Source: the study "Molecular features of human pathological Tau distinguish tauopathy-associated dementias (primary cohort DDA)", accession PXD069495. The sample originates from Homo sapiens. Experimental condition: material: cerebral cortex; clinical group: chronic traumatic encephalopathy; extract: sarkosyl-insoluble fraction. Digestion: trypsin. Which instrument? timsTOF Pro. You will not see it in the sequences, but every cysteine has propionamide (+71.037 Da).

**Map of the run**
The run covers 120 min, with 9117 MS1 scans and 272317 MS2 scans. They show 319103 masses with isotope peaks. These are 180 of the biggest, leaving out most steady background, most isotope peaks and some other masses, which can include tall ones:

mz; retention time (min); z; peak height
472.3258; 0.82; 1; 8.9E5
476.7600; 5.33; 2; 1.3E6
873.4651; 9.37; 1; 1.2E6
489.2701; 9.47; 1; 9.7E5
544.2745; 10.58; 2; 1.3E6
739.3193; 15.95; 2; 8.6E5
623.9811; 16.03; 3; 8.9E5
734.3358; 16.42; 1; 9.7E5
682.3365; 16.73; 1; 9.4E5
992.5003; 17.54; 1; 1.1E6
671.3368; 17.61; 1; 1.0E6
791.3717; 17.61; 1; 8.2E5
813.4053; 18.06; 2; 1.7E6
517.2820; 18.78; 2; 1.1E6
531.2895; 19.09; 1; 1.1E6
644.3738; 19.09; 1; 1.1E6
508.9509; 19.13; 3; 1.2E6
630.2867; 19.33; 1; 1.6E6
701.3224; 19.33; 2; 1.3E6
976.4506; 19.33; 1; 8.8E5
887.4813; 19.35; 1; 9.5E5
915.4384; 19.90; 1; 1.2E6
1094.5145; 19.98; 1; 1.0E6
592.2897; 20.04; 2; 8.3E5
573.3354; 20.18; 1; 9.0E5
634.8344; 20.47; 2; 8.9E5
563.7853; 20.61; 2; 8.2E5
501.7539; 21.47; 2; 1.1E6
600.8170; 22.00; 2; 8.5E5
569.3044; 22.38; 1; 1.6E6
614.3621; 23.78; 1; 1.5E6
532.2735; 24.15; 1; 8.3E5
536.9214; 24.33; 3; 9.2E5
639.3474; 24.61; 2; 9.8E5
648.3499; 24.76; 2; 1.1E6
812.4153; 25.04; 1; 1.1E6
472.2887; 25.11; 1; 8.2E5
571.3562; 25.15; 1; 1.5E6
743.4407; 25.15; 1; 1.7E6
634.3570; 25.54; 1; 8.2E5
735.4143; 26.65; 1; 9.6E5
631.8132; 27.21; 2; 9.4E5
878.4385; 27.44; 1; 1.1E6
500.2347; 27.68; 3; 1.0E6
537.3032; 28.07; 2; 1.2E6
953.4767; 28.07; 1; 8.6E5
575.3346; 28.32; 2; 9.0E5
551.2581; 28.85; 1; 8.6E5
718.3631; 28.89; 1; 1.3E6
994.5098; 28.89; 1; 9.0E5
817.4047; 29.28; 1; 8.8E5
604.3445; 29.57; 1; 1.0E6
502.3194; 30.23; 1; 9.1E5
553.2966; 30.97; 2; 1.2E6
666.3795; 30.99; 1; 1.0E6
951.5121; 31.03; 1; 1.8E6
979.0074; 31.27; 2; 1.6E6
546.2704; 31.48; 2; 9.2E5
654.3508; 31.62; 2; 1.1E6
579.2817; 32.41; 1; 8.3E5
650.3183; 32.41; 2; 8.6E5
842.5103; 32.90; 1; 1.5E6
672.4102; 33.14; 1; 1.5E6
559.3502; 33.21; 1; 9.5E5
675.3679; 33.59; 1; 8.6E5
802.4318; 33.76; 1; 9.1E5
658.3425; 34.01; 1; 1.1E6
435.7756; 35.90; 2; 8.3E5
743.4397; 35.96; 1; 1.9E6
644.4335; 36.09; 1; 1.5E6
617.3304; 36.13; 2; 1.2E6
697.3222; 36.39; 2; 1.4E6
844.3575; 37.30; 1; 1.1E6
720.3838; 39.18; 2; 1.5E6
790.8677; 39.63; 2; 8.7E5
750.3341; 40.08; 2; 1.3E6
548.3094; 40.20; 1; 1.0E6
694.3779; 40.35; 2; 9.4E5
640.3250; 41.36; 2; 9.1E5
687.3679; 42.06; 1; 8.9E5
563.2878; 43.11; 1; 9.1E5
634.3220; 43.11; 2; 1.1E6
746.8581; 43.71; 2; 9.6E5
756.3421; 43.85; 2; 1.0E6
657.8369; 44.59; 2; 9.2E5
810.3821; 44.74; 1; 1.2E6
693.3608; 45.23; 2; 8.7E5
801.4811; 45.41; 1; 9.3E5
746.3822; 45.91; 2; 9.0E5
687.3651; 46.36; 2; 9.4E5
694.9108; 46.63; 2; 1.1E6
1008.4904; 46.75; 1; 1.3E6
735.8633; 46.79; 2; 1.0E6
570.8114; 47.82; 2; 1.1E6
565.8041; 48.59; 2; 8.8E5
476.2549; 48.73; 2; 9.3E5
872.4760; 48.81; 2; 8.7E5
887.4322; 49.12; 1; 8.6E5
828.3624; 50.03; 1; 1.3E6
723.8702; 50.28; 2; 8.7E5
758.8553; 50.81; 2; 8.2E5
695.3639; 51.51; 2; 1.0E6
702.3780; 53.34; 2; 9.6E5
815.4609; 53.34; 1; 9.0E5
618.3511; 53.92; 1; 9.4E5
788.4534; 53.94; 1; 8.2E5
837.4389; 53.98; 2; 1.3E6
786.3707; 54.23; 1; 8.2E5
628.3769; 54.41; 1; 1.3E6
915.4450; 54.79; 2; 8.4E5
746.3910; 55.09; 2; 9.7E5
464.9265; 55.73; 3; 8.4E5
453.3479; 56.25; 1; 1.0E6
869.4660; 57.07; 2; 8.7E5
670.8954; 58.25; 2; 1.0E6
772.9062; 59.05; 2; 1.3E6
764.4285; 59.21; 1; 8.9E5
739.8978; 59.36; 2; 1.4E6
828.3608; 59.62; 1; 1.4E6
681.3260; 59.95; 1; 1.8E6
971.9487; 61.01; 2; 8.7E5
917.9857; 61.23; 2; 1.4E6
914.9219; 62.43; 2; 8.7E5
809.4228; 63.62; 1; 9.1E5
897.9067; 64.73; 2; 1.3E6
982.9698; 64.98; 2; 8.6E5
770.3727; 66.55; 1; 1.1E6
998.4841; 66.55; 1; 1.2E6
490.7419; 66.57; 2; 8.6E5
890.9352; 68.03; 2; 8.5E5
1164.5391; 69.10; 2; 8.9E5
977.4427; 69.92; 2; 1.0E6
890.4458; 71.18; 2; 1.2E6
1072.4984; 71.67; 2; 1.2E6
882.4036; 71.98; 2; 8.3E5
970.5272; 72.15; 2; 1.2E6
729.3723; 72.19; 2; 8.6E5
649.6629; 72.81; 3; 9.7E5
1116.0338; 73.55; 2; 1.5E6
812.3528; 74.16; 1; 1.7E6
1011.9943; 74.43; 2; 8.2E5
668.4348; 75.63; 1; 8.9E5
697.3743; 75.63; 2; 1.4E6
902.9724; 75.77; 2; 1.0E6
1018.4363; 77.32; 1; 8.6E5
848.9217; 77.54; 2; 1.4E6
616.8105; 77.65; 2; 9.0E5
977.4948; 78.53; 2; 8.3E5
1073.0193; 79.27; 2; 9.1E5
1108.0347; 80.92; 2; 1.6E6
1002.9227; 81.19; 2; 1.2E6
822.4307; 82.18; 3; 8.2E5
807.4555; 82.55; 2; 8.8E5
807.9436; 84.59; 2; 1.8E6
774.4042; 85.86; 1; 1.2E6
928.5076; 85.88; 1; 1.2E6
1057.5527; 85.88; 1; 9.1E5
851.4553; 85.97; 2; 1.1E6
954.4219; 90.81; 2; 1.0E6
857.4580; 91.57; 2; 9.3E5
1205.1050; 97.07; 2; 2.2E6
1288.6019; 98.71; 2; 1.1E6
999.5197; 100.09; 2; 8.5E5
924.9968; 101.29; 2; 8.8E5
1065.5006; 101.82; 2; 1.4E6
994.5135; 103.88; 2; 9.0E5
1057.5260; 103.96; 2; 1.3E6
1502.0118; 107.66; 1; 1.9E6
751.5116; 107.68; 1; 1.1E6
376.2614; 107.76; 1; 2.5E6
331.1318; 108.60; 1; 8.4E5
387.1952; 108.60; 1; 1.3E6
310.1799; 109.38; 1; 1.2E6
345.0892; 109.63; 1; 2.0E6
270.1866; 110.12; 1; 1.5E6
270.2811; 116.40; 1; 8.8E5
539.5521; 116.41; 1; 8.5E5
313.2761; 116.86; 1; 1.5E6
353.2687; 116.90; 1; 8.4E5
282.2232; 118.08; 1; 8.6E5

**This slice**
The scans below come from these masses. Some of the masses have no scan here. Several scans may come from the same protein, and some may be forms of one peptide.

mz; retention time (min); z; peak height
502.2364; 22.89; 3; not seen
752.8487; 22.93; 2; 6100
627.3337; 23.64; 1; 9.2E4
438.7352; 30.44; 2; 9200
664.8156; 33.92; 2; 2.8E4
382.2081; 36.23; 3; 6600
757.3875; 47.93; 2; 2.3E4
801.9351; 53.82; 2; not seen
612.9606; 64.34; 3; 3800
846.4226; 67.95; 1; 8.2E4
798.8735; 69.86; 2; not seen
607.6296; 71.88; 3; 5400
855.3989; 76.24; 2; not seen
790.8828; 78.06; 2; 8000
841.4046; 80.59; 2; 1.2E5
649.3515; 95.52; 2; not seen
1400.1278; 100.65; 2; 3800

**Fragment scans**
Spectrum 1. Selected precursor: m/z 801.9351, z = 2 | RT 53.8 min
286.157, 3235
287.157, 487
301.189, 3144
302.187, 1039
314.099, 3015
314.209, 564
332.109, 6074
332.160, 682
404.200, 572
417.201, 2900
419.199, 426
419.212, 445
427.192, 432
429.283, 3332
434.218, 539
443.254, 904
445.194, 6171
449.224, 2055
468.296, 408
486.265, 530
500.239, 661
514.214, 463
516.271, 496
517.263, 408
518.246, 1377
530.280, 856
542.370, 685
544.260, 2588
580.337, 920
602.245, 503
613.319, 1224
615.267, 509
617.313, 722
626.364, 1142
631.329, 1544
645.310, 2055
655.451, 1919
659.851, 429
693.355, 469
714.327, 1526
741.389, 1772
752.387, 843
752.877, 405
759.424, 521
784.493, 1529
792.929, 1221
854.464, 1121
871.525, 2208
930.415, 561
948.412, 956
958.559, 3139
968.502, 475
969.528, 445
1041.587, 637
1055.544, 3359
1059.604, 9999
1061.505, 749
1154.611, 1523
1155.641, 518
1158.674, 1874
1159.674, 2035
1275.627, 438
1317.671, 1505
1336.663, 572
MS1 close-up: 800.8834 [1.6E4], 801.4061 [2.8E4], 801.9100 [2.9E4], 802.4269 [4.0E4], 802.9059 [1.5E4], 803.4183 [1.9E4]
Ranked matches: {"DTDLVTSSELLKPGK": 0.99}
Fragment annotation:
  1059.604 y10
  445.194 b4
  332.109 b3
  429.283 y4
  301.189 y3
  958.559 y9
  314.099 b3-H2O
  417.201 a4
  544.260 b5
  871.525 y8
  645.310 b6
  1159.674 y11 iso1
  655.451 y6
  1158.674 y11
  784.493 y7
  714.327 b7-H2O
  792.929 precursor-H2O^2
  948.412 b9
  443.254 SELL internal
  1061.505 b10
  617.313 a6
  542.370 y5
  1041.587 y10-H2O
  314.209 LVT internal
  930.415 b9-H2O
  516.271 a5
Apparently also in the isolation window: VWYVSNIDGTHIAK, 2+, precursor 801.92. Ions: b2 286.157, y4 468.296, y6 626.364, y7 741.389, y10 1055.544, y11 1154.611

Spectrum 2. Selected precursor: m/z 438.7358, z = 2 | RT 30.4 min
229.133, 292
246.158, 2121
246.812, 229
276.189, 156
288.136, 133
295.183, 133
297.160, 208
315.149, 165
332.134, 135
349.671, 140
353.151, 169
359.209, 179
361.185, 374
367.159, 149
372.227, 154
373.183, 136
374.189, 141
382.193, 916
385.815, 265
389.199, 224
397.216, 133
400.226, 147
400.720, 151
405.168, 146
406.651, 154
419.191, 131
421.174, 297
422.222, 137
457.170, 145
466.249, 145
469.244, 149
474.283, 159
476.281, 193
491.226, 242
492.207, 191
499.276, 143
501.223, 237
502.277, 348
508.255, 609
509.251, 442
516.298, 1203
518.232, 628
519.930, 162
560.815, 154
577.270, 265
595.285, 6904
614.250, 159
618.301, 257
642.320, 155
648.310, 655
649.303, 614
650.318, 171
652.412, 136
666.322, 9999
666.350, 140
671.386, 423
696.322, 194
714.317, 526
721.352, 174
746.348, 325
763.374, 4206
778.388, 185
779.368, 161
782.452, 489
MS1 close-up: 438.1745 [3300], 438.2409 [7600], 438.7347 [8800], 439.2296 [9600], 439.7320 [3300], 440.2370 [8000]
Ranked matches: {"LPASFDAR": 0.99}
Fragment annotation:
  666.322 y6
  595.285 y5
  763.374 y7
  246.158 y2
  382.193 y7^2
  648.310 y6-H2O
  649.303 y6-NH3
  508.255 y4
  361.185 y3
  746.348 y7-NH3
  421.174 ASFD internal
  229.133 y2-NH3
  577.270 y5-H2O
  491.226 y4-NH3
  373.183 y7-H2O^2

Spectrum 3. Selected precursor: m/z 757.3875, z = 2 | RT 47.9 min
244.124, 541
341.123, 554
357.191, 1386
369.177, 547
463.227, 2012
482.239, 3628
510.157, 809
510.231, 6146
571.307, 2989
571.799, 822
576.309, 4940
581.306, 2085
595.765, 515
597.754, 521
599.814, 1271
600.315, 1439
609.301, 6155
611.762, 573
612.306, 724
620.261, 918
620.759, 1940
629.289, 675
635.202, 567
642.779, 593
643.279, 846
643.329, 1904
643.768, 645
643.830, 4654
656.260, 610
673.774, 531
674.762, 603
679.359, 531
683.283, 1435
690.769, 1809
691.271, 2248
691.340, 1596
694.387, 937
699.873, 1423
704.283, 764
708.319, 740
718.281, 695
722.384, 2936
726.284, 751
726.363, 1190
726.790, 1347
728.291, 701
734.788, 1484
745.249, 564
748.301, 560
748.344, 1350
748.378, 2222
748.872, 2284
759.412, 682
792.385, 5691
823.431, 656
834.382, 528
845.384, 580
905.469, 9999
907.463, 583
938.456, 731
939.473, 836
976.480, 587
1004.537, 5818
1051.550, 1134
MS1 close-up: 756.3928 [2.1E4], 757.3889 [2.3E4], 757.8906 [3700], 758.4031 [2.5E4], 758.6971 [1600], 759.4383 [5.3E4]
Ranked matches: {"DLSGHVLTDISSNR": 0.99}
Fragment annotation:
  905.469 y8
  609.301 b6
  510.231 b5
  1004.537 y9
  792.385 y7
  576.309 y5
  482.239 a5
  571.307 y10^2
  722.384 b7
  748.872 precursor-NH3^2
  748.378 precursor-H2O^2
  581.306 a6
  463.227 y4
  643.329 y12^2
  691.340 y6
  600.315 y11^2 iso1
  699.873 y13^2
  599.814 y11^2
  1051.550 b10
  694.387 a7
  938.456 b9
  823.431 b8

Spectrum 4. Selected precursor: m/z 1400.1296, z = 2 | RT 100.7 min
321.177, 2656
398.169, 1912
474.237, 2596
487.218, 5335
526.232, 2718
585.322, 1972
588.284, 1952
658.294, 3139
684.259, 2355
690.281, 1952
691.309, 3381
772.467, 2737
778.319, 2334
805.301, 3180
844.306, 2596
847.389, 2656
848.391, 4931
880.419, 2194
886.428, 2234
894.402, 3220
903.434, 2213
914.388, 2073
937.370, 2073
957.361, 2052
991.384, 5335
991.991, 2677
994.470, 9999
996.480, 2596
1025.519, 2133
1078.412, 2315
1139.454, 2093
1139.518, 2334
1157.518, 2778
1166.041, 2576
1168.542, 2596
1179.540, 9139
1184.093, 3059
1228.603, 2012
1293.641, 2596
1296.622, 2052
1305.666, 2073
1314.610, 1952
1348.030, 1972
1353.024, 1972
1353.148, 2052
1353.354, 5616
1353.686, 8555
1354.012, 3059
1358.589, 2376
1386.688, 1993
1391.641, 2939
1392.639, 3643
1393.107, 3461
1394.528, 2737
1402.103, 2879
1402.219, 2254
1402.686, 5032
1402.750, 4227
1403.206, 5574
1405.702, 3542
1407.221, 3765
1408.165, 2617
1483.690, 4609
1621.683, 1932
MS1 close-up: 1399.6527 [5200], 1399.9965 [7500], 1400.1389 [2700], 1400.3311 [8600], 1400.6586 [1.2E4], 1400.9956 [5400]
Ranked matches: {"MTEAQEDGQSTSELIGQFGVGFYSAF": 0.90}
Fragment annotation:
  994.470 y9
  1179.540 y11
  487.218 y4
  1405.702 y13
  691.309 y6
  805.301 b7
  1391.641 precursor-NH3^2
  1394.528 b13
  847.389 y8
  844.306 b8-H2O
  690.281 b6
  398.169 FYS internal

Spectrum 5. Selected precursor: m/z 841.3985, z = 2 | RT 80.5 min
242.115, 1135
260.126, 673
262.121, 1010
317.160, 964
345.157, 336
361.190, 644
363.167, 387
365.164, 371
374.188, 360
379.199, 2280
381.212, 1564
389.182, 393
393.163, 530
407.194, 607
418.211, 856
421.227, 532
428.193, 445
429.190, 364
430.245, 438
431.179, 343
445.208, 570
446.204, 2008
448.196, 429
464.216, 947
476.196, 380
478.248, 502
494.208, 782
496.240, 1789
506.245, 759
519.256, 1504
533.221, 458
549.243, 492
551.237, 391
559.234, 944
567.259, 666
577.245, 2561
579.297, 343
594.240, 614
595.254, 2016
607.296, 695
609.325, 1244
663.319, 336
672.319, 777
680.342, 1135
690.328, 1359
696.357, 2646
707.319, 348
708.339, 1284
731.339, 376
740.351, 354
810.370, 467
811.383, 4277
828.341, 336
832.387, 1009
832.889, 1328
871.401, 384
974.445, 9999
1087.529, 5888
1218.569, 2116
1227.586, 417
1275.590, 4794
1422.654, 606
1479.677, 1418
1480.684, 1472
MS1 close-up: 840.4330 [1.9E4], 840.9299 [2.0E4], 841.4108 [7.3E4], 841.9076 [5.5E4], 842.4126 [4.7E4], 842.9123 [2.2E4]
Ranked matches: {"TTGFGMIYDSLDYAK": 0.99}
Fragment annotation:
  974.445 y8
  1087.529 y9
  1275.590 y11
  811.383 y7
  696.357 y6
  577.245 b6-H2O
  379.199 a4
  1218.569 y10
  595.254 b6
  446.204 b5-H2O
  496.240 y4
  381.212 y3
  1480.684 y13 iso1
  1479.677 y13
  690.328 b7-H2O
  832.889 precursor-H2O^2 iso1
  708.339 b7
  609.325 y5
  242.115 b3-H2O
  680.342 a7
  262.121 GFG internal
  832.387 precursor-H2O^2
  464.216 b5
  260.126 b3
  567.259 a6
  407.194 b4
  1422.654 y12
  389.182 b4-H2O
  363.167 TGFG internal
  871.401 b8
  731.339 y13-H2O^2
  740.351 y13^2
  431.179 DSLD internal

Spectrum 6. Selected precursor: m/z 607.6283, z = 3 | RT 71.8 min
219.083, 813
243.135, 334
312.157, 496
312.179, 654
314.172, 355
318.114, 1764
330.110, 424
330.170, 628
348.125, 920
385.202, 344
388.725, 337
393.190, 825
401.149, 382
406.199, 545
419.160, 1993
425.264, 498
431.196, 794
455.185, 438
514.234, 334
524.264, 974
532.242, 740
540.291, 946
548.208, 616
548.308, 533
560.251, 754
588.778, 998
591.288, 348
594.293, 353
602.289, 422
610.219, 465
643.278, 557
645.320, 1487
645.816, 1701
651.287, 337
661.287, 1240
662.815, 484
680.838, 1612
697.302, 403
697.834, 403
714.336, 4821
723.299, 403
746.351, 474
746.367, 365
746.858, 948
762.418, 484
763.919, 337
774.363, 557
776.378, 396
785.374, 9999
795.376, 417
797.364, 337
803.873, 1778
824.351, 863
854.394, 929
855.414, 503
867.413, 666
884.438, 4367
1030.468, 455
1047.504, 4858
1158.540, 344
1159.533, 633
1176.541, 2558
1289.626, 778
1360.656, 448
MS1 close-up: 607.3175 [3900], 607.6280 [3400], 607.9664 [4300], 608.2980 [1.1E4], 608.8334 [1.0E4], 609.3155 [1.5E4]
Ranked matches: {"ITDMALEYVACDLHR": 0.99}
Fragment annotation:
  785.374 y6
  1047.504 y8
  714.336 y5
  884.438 y7
  1176.541 y9
  419.160 TDMA internal
  803.873 y13^2
  318.114 DMA internal
  680.838 y11^2
  645.320 b6
  588.778 y9^2
  524.264 y8^2
  540.291 y4
  854.394 y14^2
  348.125 TDM internal
  393.190 y6^2
  431.196 DMAL internal
  1289.626 y10
  532.242 b5
  867.413 y7-NH3
  312.179 y2
  1159.533 y9-NH3
  330.170 b3
  774.363 b7
  406.199 LEY internal
  425.264 y3
  312.157 b3-H2O
  746.351 y12^2
  1030.468 y8-NH3
  1360.656 y11
  330.110 TDM-H2O internal
  697.302 y5-NH3
  314.172 ALE internal
  1158.540 y9-H2O
  243.135 LE internal
  514.234 b5-H2O

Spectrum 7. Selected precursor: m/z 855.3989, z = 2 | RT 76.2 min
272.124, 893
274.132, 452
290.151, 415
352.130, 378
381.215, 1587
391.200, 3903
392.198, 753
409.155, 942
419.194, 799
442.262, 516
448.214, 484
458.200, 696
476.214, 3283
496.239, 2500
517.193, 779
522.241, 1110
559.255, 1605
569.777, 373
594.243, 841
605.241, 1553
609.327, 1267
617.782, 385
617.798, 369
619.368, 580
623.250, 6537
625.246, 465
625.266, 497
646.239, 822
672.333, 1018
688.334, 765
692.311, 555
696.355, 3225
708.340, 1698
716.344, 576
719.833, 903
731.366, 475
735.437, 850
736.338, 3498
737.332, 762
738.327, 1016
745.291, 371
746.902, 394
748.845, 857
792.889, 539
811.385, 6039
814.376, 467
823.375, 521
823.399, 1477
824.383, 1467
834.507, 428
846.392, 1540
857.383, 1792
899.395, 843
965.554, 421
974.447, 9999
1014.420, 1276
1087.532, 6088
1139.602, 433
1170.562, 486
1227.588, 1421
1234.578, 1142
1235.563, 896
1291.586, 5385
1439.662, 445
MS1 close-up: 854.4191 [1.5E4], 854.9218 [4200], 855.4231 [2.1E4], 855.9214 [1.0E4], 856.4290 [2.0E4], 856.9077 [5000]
Relative to scan 5, the neutral mass is about 28.00 Da heavier. Recurring here: scan 5's y3, y4, y5, y6, y7, y8 and y9. Shifted by that mass: that scan's b6 to 623.250, b7 to 736.338, b8 to 899.395.
Ranked matches: {"(+27.99)-TTGFGMIYDSLDYAK": 0.80}
Fragment annotation:
  974.447 y8
  623.250 b6
  1087.532 y9
  811.385 y7
  736.338 b7
  696.355 y6
  496.239 y4
  708.340 a7
  381.215 y3
  605.241 b6-H2O
  846.392 precursor-H2O^2
  1014.420 b9
  609.327 y5
  899.395 b8

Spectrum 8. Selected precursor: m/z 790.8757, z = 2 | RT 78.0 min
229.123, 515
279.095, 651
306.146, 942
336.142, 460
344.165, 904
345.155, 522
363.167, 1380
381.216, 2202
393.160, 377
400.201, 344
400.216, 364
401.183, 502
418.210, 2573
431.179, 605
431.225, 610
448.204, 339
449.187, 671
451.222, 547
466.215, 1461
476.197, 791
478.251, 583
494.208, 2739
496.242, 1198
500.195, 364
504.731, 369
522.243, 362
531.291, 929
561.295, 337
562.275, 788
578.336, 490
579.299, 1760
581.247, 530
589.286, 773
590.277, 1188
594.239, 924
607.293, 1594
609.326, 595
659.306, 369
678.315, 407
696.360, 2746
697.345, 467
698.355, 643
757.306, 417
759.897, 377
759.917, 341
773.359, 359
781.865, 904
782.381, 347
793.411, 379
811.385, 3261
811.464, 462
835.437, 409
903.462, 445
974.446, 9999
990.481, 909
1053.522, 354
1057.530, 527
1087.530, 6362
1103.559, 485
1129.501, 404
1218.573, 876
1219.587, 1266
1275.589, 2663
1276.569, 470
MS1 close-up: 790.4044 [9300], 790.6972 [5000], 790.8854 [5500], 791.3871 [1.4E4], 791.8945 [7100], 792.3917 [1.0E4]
Compared with scan 5, the neutral mass is about 101.05 Da lighter. The peaks in common include scan 5's y4, y5, y6, y7, y8, y9, y10 and y11. Moved by the same mass: that scan's b4 to 306.146 (b3 here), b5 to 363.167 (b4 here), b6 to 494.208 (b5 here), b7 to 607.293 (b6 here).
Ranked matches: {"TGFGMIYDSLDYAK": 0.99}
Fragment annotation:
  974.446 y8
  1087.530 y9
  811.385 y7
  696.360 y6
  494.208 b5
  1275.589 y11
  381.216 y3
  579.299 a6
  607.293 b6
  466.215 a5
  363.167 b4
  1219.587 y10 iso1
  496.242 y4
  306.146 b3
  781.865 precursor-H2O^2
  1218.573 y10
  476.197 b5-H2O
  589.286 b6-H2O
  431.179 DSLD internal
  609.326 y5
  345.155 b4-H2O
  393.160 GFGM internal

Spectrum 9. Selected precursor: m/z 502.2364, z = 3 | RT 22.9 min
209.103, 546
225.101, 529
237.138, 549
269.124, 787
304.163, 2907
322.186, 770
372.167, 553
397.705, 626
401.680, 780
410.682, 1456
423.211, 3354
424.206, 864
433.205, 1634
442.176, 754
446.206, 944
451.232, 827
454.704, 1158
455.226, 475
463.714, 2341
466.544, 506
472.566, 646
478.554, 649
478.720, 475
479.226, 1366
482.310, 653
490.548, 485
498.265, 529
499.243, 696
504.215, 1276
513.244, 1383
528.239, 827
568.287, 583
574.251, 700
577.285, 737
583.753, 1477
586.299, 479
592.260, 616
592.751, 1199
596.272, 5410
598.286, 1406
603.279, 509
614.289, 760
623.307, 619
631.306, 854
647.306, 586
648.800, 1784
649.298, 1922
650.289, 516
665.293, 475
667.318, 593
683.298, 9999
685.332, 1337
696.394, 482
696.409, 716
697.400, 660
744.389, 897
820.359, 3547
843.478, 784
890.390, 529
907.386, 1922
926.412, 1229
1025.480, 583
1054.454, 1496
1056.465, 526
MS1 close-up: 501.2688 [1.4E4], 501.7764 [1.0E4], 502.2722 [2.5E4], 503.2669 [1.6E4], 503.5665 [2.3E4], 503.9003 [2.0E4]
Ranked matches: {"AHLEFSHSYEER": 0.99}
Fragment annotation:
  683.298 y5
  596.272 y4
  820.359 y6
  304.163 y2
  649.298 y10^2 iso1
  907.386 y7
  648.800 y10^2
  433.205 y3
  1054.454 y8
  410.682 y6^2
  685.332 b6
  446.206 b8-H2O^2
  451.232 b4
  401.680 y6-H2O^2
  322.186 b3
  478.554 y11^3
  592.260 y9^2
  667.318 b6-H2O
  372.167 FSH internal
  209.103 b2
  665.293 y5-H2O
Apparently also in the isolation window: ERHPGSFDVVHVK, 3+, precursor 502.93. Ions: b3 423.211, y4 482.310, b5 577.285, y6 696.409, y7 843.478, b8 926.412, b9 1025.480

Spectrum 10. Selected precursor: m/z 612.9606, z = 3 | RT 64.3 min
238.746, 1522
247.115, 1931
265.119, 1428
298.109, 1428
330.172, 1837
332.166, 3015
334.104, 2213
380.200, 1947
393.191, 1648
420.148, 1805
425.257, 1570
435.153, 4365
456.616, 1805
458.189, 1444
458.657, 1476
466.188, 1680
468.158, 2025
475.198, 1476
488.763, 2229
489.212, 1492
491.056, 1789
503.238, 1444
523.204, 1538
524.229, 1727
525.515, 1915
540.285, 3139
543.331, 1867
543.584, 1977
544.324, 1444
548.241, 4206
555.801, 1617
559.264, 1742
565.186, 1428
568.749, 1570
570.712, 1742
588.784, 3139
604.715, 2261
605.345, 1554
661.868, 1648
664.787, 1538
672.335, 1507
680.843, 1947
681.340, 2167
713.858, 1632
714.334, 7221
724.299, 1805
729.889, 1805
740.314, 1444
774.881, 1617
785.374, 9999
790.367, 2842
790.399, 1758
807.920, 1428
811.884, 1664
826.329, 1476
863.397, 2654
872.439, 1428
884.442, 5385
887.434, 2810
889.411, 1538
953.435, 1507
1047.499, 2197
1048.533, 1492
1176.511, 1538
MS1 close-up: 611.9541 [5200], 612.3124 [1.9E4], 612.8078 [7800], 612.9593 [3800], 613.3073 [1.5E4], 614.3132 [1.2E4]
Compared with scan 6, this peptide measures about 16.00 Da heavier. The peaks in common include scan 6's y4, y5, y6, y6^2, y7, y8, y9^2 and y11^2. Shifted by that mass, divided by the ion's charge: that scan's b5 to 548.241, b7 to 790.367, y13^2 to 811.884.
Ranked matches: {"ITDM(+15.99)ALEYVACDLHR": 0.99}
Fragment annotation:
  785.374 y6
  714.334 y5
  884.442 y7
  435.153 TDM(+15.99)A internal
  548.241 b5
  540.285 y4
  588.784 y9^2
  332.166 M(+15.99)AL internal
  790.367 b7
  1047.499 y8
  681.340 y11^2 iso1
  680.843 y11^2
  330.172 b3
  811.884 y13^2
  393.191 y6^2
  425.257 y3
  672.335 y11-NH3^2
  953.435 b8
  503.238 y12^3

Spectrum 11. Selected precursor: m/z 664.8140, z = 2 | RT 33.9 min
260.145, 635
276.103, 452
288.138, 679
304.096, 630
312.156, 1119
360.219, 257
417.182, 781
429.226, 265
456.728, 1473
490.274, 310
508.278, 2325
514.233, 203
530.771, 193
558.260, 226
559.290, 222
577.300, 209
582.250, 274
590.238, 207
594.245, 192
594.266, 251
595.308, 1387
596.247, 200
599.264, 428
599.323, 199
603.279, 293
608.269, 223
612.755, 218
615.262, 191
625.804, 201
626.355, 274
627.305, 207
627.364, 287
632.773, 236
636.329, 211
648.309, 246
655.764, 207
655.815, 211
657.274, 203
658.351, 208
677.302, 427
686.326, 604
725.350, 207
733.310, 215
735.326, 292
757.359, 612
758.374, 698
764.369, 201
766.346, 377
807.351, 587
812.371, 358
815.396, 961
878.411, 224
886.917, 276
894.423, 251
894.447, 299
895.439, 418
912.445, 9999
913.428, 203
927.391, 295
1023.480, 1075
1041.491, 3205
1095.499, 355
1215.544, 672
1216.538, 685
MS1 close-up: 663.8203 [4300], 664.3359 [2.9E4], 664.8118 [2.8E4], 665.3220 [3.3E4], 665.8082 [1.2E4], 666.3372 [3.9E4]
Ranked matches: {"ICEPGYSPTYK": 0.99}
Fragment annotation:
  912.445 y8
  1041.491 y9
  508.278 y4
  456.728 y8^2
  595.308 y5
  1023.480 y9-H2O
  815.396 y7
  417.182 b3
  758.374 y6
  1216.538 y10 iso1
  288.138 b2
  1215.544 y10
  260.145 a2
  304.096 CE internal
  276.103 CE-CO internal
  599.264 y10-H2O^2
  603.279 PGYSPT internal
  608.269 y10^2
  655.815 precursor-H2O^2
  577.300 y5-H2O
  514.233 b4

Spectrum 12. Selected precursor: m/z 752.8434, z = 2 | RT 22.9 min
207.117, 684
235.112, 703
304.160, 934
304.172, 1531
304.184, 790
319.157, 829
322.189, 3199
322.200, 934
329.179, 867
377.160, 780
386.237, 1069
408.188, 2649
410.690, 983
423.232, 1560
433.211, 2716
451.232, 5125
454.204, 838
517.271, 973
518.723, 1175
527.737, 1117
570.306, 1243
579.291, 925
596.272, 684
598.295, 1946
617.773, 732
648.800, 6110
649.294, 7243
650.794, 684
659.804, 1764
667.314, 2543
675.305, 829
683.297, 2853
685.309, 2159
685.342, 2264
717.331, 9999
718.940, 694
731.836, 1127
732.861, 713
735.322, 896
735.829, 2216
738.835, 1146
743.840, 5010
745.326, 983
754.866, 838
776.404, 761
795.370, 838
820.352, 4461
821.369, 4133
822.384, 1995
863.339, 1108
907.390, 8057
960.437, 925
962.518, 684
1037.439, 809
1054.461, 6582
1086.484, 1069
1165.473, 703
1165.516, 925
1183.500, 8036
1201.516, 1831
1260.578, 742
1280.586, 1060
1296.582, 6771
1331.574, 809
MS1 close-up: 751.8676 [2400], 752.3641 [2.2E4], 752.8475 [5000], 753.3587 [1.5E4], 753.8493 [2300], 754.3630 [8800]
Same neutral mass as scan 9, at another charge and at about the same time. Shared peaks include scan 9's y3, y4, y5, y6, y6^2, y7, y8 and y10^2.
Ranked matches: {"AHLEFSHSYEER": 0.99}
Fragment annotation:
  717.331 y11^2
  907.390 y7
  1183.500 y9
  1296.582 y10
  1054.461 y8
  648.800 y10^2
  451.232 b4
  743.840 precursor-H2O^2
  820.352 y6
  322.189 b3
  683.297 y5
  433.211 y3
  667.314 b6-H2O
  685.342 b6
  822.384 b7
  598.295 b5
  1201.516 b10
  304.172 b3-H2O
  570.306 a5
  518.723 y8-H2O^2
  527.737 y8^2
  410.690 y6^2
  304.160 y2
  454.204 y7^2
  1037.439 y8-NH3
  1165.473 y9-H2O
  596.272 y4

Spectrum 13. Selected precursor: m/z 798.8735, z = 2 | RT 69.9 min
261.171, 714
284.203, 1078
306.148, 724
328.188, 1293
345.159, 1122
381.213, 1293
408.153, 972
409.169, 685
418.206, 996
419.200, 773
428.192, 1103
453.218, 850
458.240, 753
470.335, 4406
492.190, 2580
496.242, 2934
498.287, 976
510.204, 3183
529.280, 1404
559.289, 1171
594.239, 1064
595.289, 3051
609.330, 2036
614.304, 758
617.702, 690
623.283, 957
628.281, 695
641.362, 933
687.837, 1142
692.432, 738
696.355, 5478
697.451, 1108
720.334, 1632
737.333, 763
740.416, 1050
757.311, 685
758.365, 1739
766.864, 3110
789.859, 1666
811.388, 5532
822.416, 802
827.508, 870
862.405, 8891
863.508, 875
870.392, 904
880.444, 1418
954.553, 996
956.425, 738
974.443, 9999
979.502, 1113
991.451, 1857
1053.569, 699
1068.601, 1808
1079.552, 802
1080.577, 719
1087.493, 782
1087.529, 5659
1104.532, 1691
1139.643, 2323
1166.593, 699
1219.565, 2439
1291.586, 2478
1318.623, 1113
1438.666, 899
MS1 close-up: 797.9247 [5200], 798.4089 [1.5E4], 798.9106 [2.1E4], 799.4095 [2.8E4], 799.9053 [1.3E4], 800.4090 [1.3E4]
Compared with scan 8, the neutral mass is about 16.00 Da heavier. Recurring here: scan 8's b3, y3, y4, y5, y6, y7, y8 and y9. Shifted by that mass: scan 8's b5 to 510.204, b6 to 623.283, y11 to 1291.586.
Ranked matches: {"TGFGM(+15.99)IYDSLDYAK": 0.99}
Fragment annotation:
  974.443 y8
  1087.529 y9
  811.388 y7
  696.355 y6
  510.204 b5
  766.864 precursor-CH4SO^2
  595.289 a6
  496.242 y4
  492.190 b5-H2O
  1291.586 y11
  609.330 y5
  789.859 precursor-H2O^2
  381.213 y3
  559.289 b6-CH4SO
  345.159 b4-H2O
  623.283 b6
  1438.666 y12
  956.425 y8-H2O
  306.148 b3

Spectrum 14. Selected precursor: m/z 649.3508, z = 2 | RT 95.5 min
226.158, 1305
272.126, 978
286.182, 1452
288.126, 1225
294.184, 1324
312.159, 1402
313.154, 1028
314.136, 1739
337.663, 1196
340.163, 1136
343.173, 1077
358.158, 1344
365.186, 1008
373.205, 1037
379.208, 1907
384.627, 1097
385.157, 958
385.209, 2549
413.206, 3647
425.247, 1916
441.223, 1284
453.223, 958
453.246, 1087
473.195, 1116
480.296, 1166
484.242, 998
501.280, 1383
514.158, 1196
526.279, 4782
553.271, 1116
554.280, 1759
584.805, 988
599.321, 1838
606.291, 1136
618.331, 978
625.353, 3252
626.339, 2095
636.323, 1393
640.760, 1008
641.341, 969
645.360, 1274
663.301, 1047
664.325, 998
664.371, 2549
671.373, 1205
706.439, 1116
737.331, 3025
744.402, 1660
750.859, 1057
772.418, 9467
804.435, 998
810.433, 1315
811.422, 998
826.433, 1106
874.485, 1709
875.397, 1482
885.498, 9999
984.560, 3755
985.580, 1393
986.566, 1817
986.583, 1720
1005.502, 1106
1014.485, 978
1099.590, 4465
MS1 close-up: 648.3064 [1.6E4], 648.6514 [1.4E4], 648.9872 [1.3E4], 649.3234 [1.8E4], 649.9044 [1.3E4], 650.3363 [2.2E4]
Ranked matches: {"TPDVIFVFGFR": 0.99}
Fragment annotation:
  885.498 y7
  772.418 b7
  526.279 b5
  1099.590 y9
  984.560 y8
  413.206 b4
  625.353 y5
  385.209 a4
  379.208 y3
  314.136 b3
  671.373 PDVIFV internal

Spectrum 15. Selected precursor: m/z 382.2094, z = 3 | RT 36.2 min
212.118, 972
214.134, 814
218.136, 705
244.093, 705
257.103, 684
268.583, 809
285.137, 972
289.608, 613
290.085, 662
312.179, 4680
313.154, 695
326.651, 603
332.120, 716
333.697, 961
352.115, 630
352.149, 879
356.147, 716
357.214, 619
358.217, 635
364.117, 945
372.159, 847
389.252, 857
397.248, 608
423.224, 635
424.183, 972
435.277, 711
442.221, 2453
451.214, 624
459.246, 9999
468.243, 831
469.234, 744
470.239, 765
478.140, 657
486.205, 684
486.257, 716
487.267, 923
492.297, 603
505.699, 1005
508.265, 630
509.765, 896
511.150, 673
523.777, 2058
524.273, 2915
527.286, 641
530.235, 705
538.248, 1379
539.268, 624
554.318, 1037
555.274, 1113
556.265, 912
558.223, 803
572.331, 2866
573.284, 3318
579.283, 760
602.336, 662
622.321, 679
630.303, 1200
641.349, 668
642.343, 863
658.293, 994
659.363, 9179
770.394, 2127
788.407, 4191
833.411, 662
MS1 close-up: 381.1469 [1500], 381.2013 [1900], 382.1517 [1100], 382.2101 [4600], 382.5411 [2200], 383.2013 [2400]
Ranked matches: {"KDLESLFHR": 0.99}
Fragment annotation:
  459.246 y3
  659.363 y5
  312.179 y2
  788.407 y6
  573.284 b5
  572.331 y4
  442.221 y3-NH3
  770.394 y6-H2O
  555.274 b5-H2O
  554.318 y4-H2O
  285.137 FH internal
  556.265 b5-NH3
  642.343 y5-NH3
  468.243 b4-H2O
  469.234 b4-NH3
  486.257 b4
  641.349 y5-H2O
  357.214 b3

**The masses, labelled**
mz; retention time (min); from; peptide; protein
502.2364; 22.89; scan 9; AHLEFSHSYEER; ZNF365
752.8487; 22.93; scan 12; AHLEFSHSYEER; ZNF365
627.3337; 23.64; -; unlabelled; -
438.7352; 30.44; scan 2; LPASFDAR; CTSB
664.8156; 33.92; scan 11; ICEPGYSPTYK; CTSB
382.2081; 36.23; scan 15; KDLESLFHR; LMNB2
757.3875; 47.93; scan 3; DLSGHVLTDISSNR; ZNF365
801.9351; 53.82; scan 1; DTDLVTSSELLKPGK; ZNF365
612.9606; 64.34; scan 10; ITDM(+15.99)ALEYVACDLHR; FBXL16
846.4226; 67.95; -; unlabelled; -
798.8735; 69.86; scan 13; TGFGM(+15.99)IYDSLDYAK; RPS24
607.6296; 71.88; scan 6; ITDMALEYVACDLHR; FBXL16
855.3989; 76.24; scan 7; (+27.99)-TTGFGMIYDSLDYAK (uncertain); RPS24, if the peptide is right
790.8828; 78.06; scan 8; TGFGMIYDSLDYAK; RPS24
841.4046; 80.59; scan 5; TTGFGMIYDSLDYAK; RPS24
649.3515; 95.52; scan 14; TPDVIFVFGFR; RPS24
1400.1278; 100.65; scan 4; MTEAQEDGQSTSELIGQFGVGFYSAF; HSP90B1

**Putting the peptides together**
- Scans 1, 3, 9 and 12: 3 peptides of Protein ZNF365 (ZNF365, Q70YC5). These scans cover residues 45-56, 70-84 and 303-316 of its 407 residues.
- Scans 2 and 11: 2 peptides of Cathepsin B (CTSB, P07858). These scans cover residues 80-87 and 210-220 of its 339 residues.
- Scans 5, 8, 13 and 14: 3 peptides of Small ribosomal subunit protein eS24 (RPS24, P62847). These scans cover residues 51-61 and 69-83 of its 133 residues. Scan 7 may belong here too.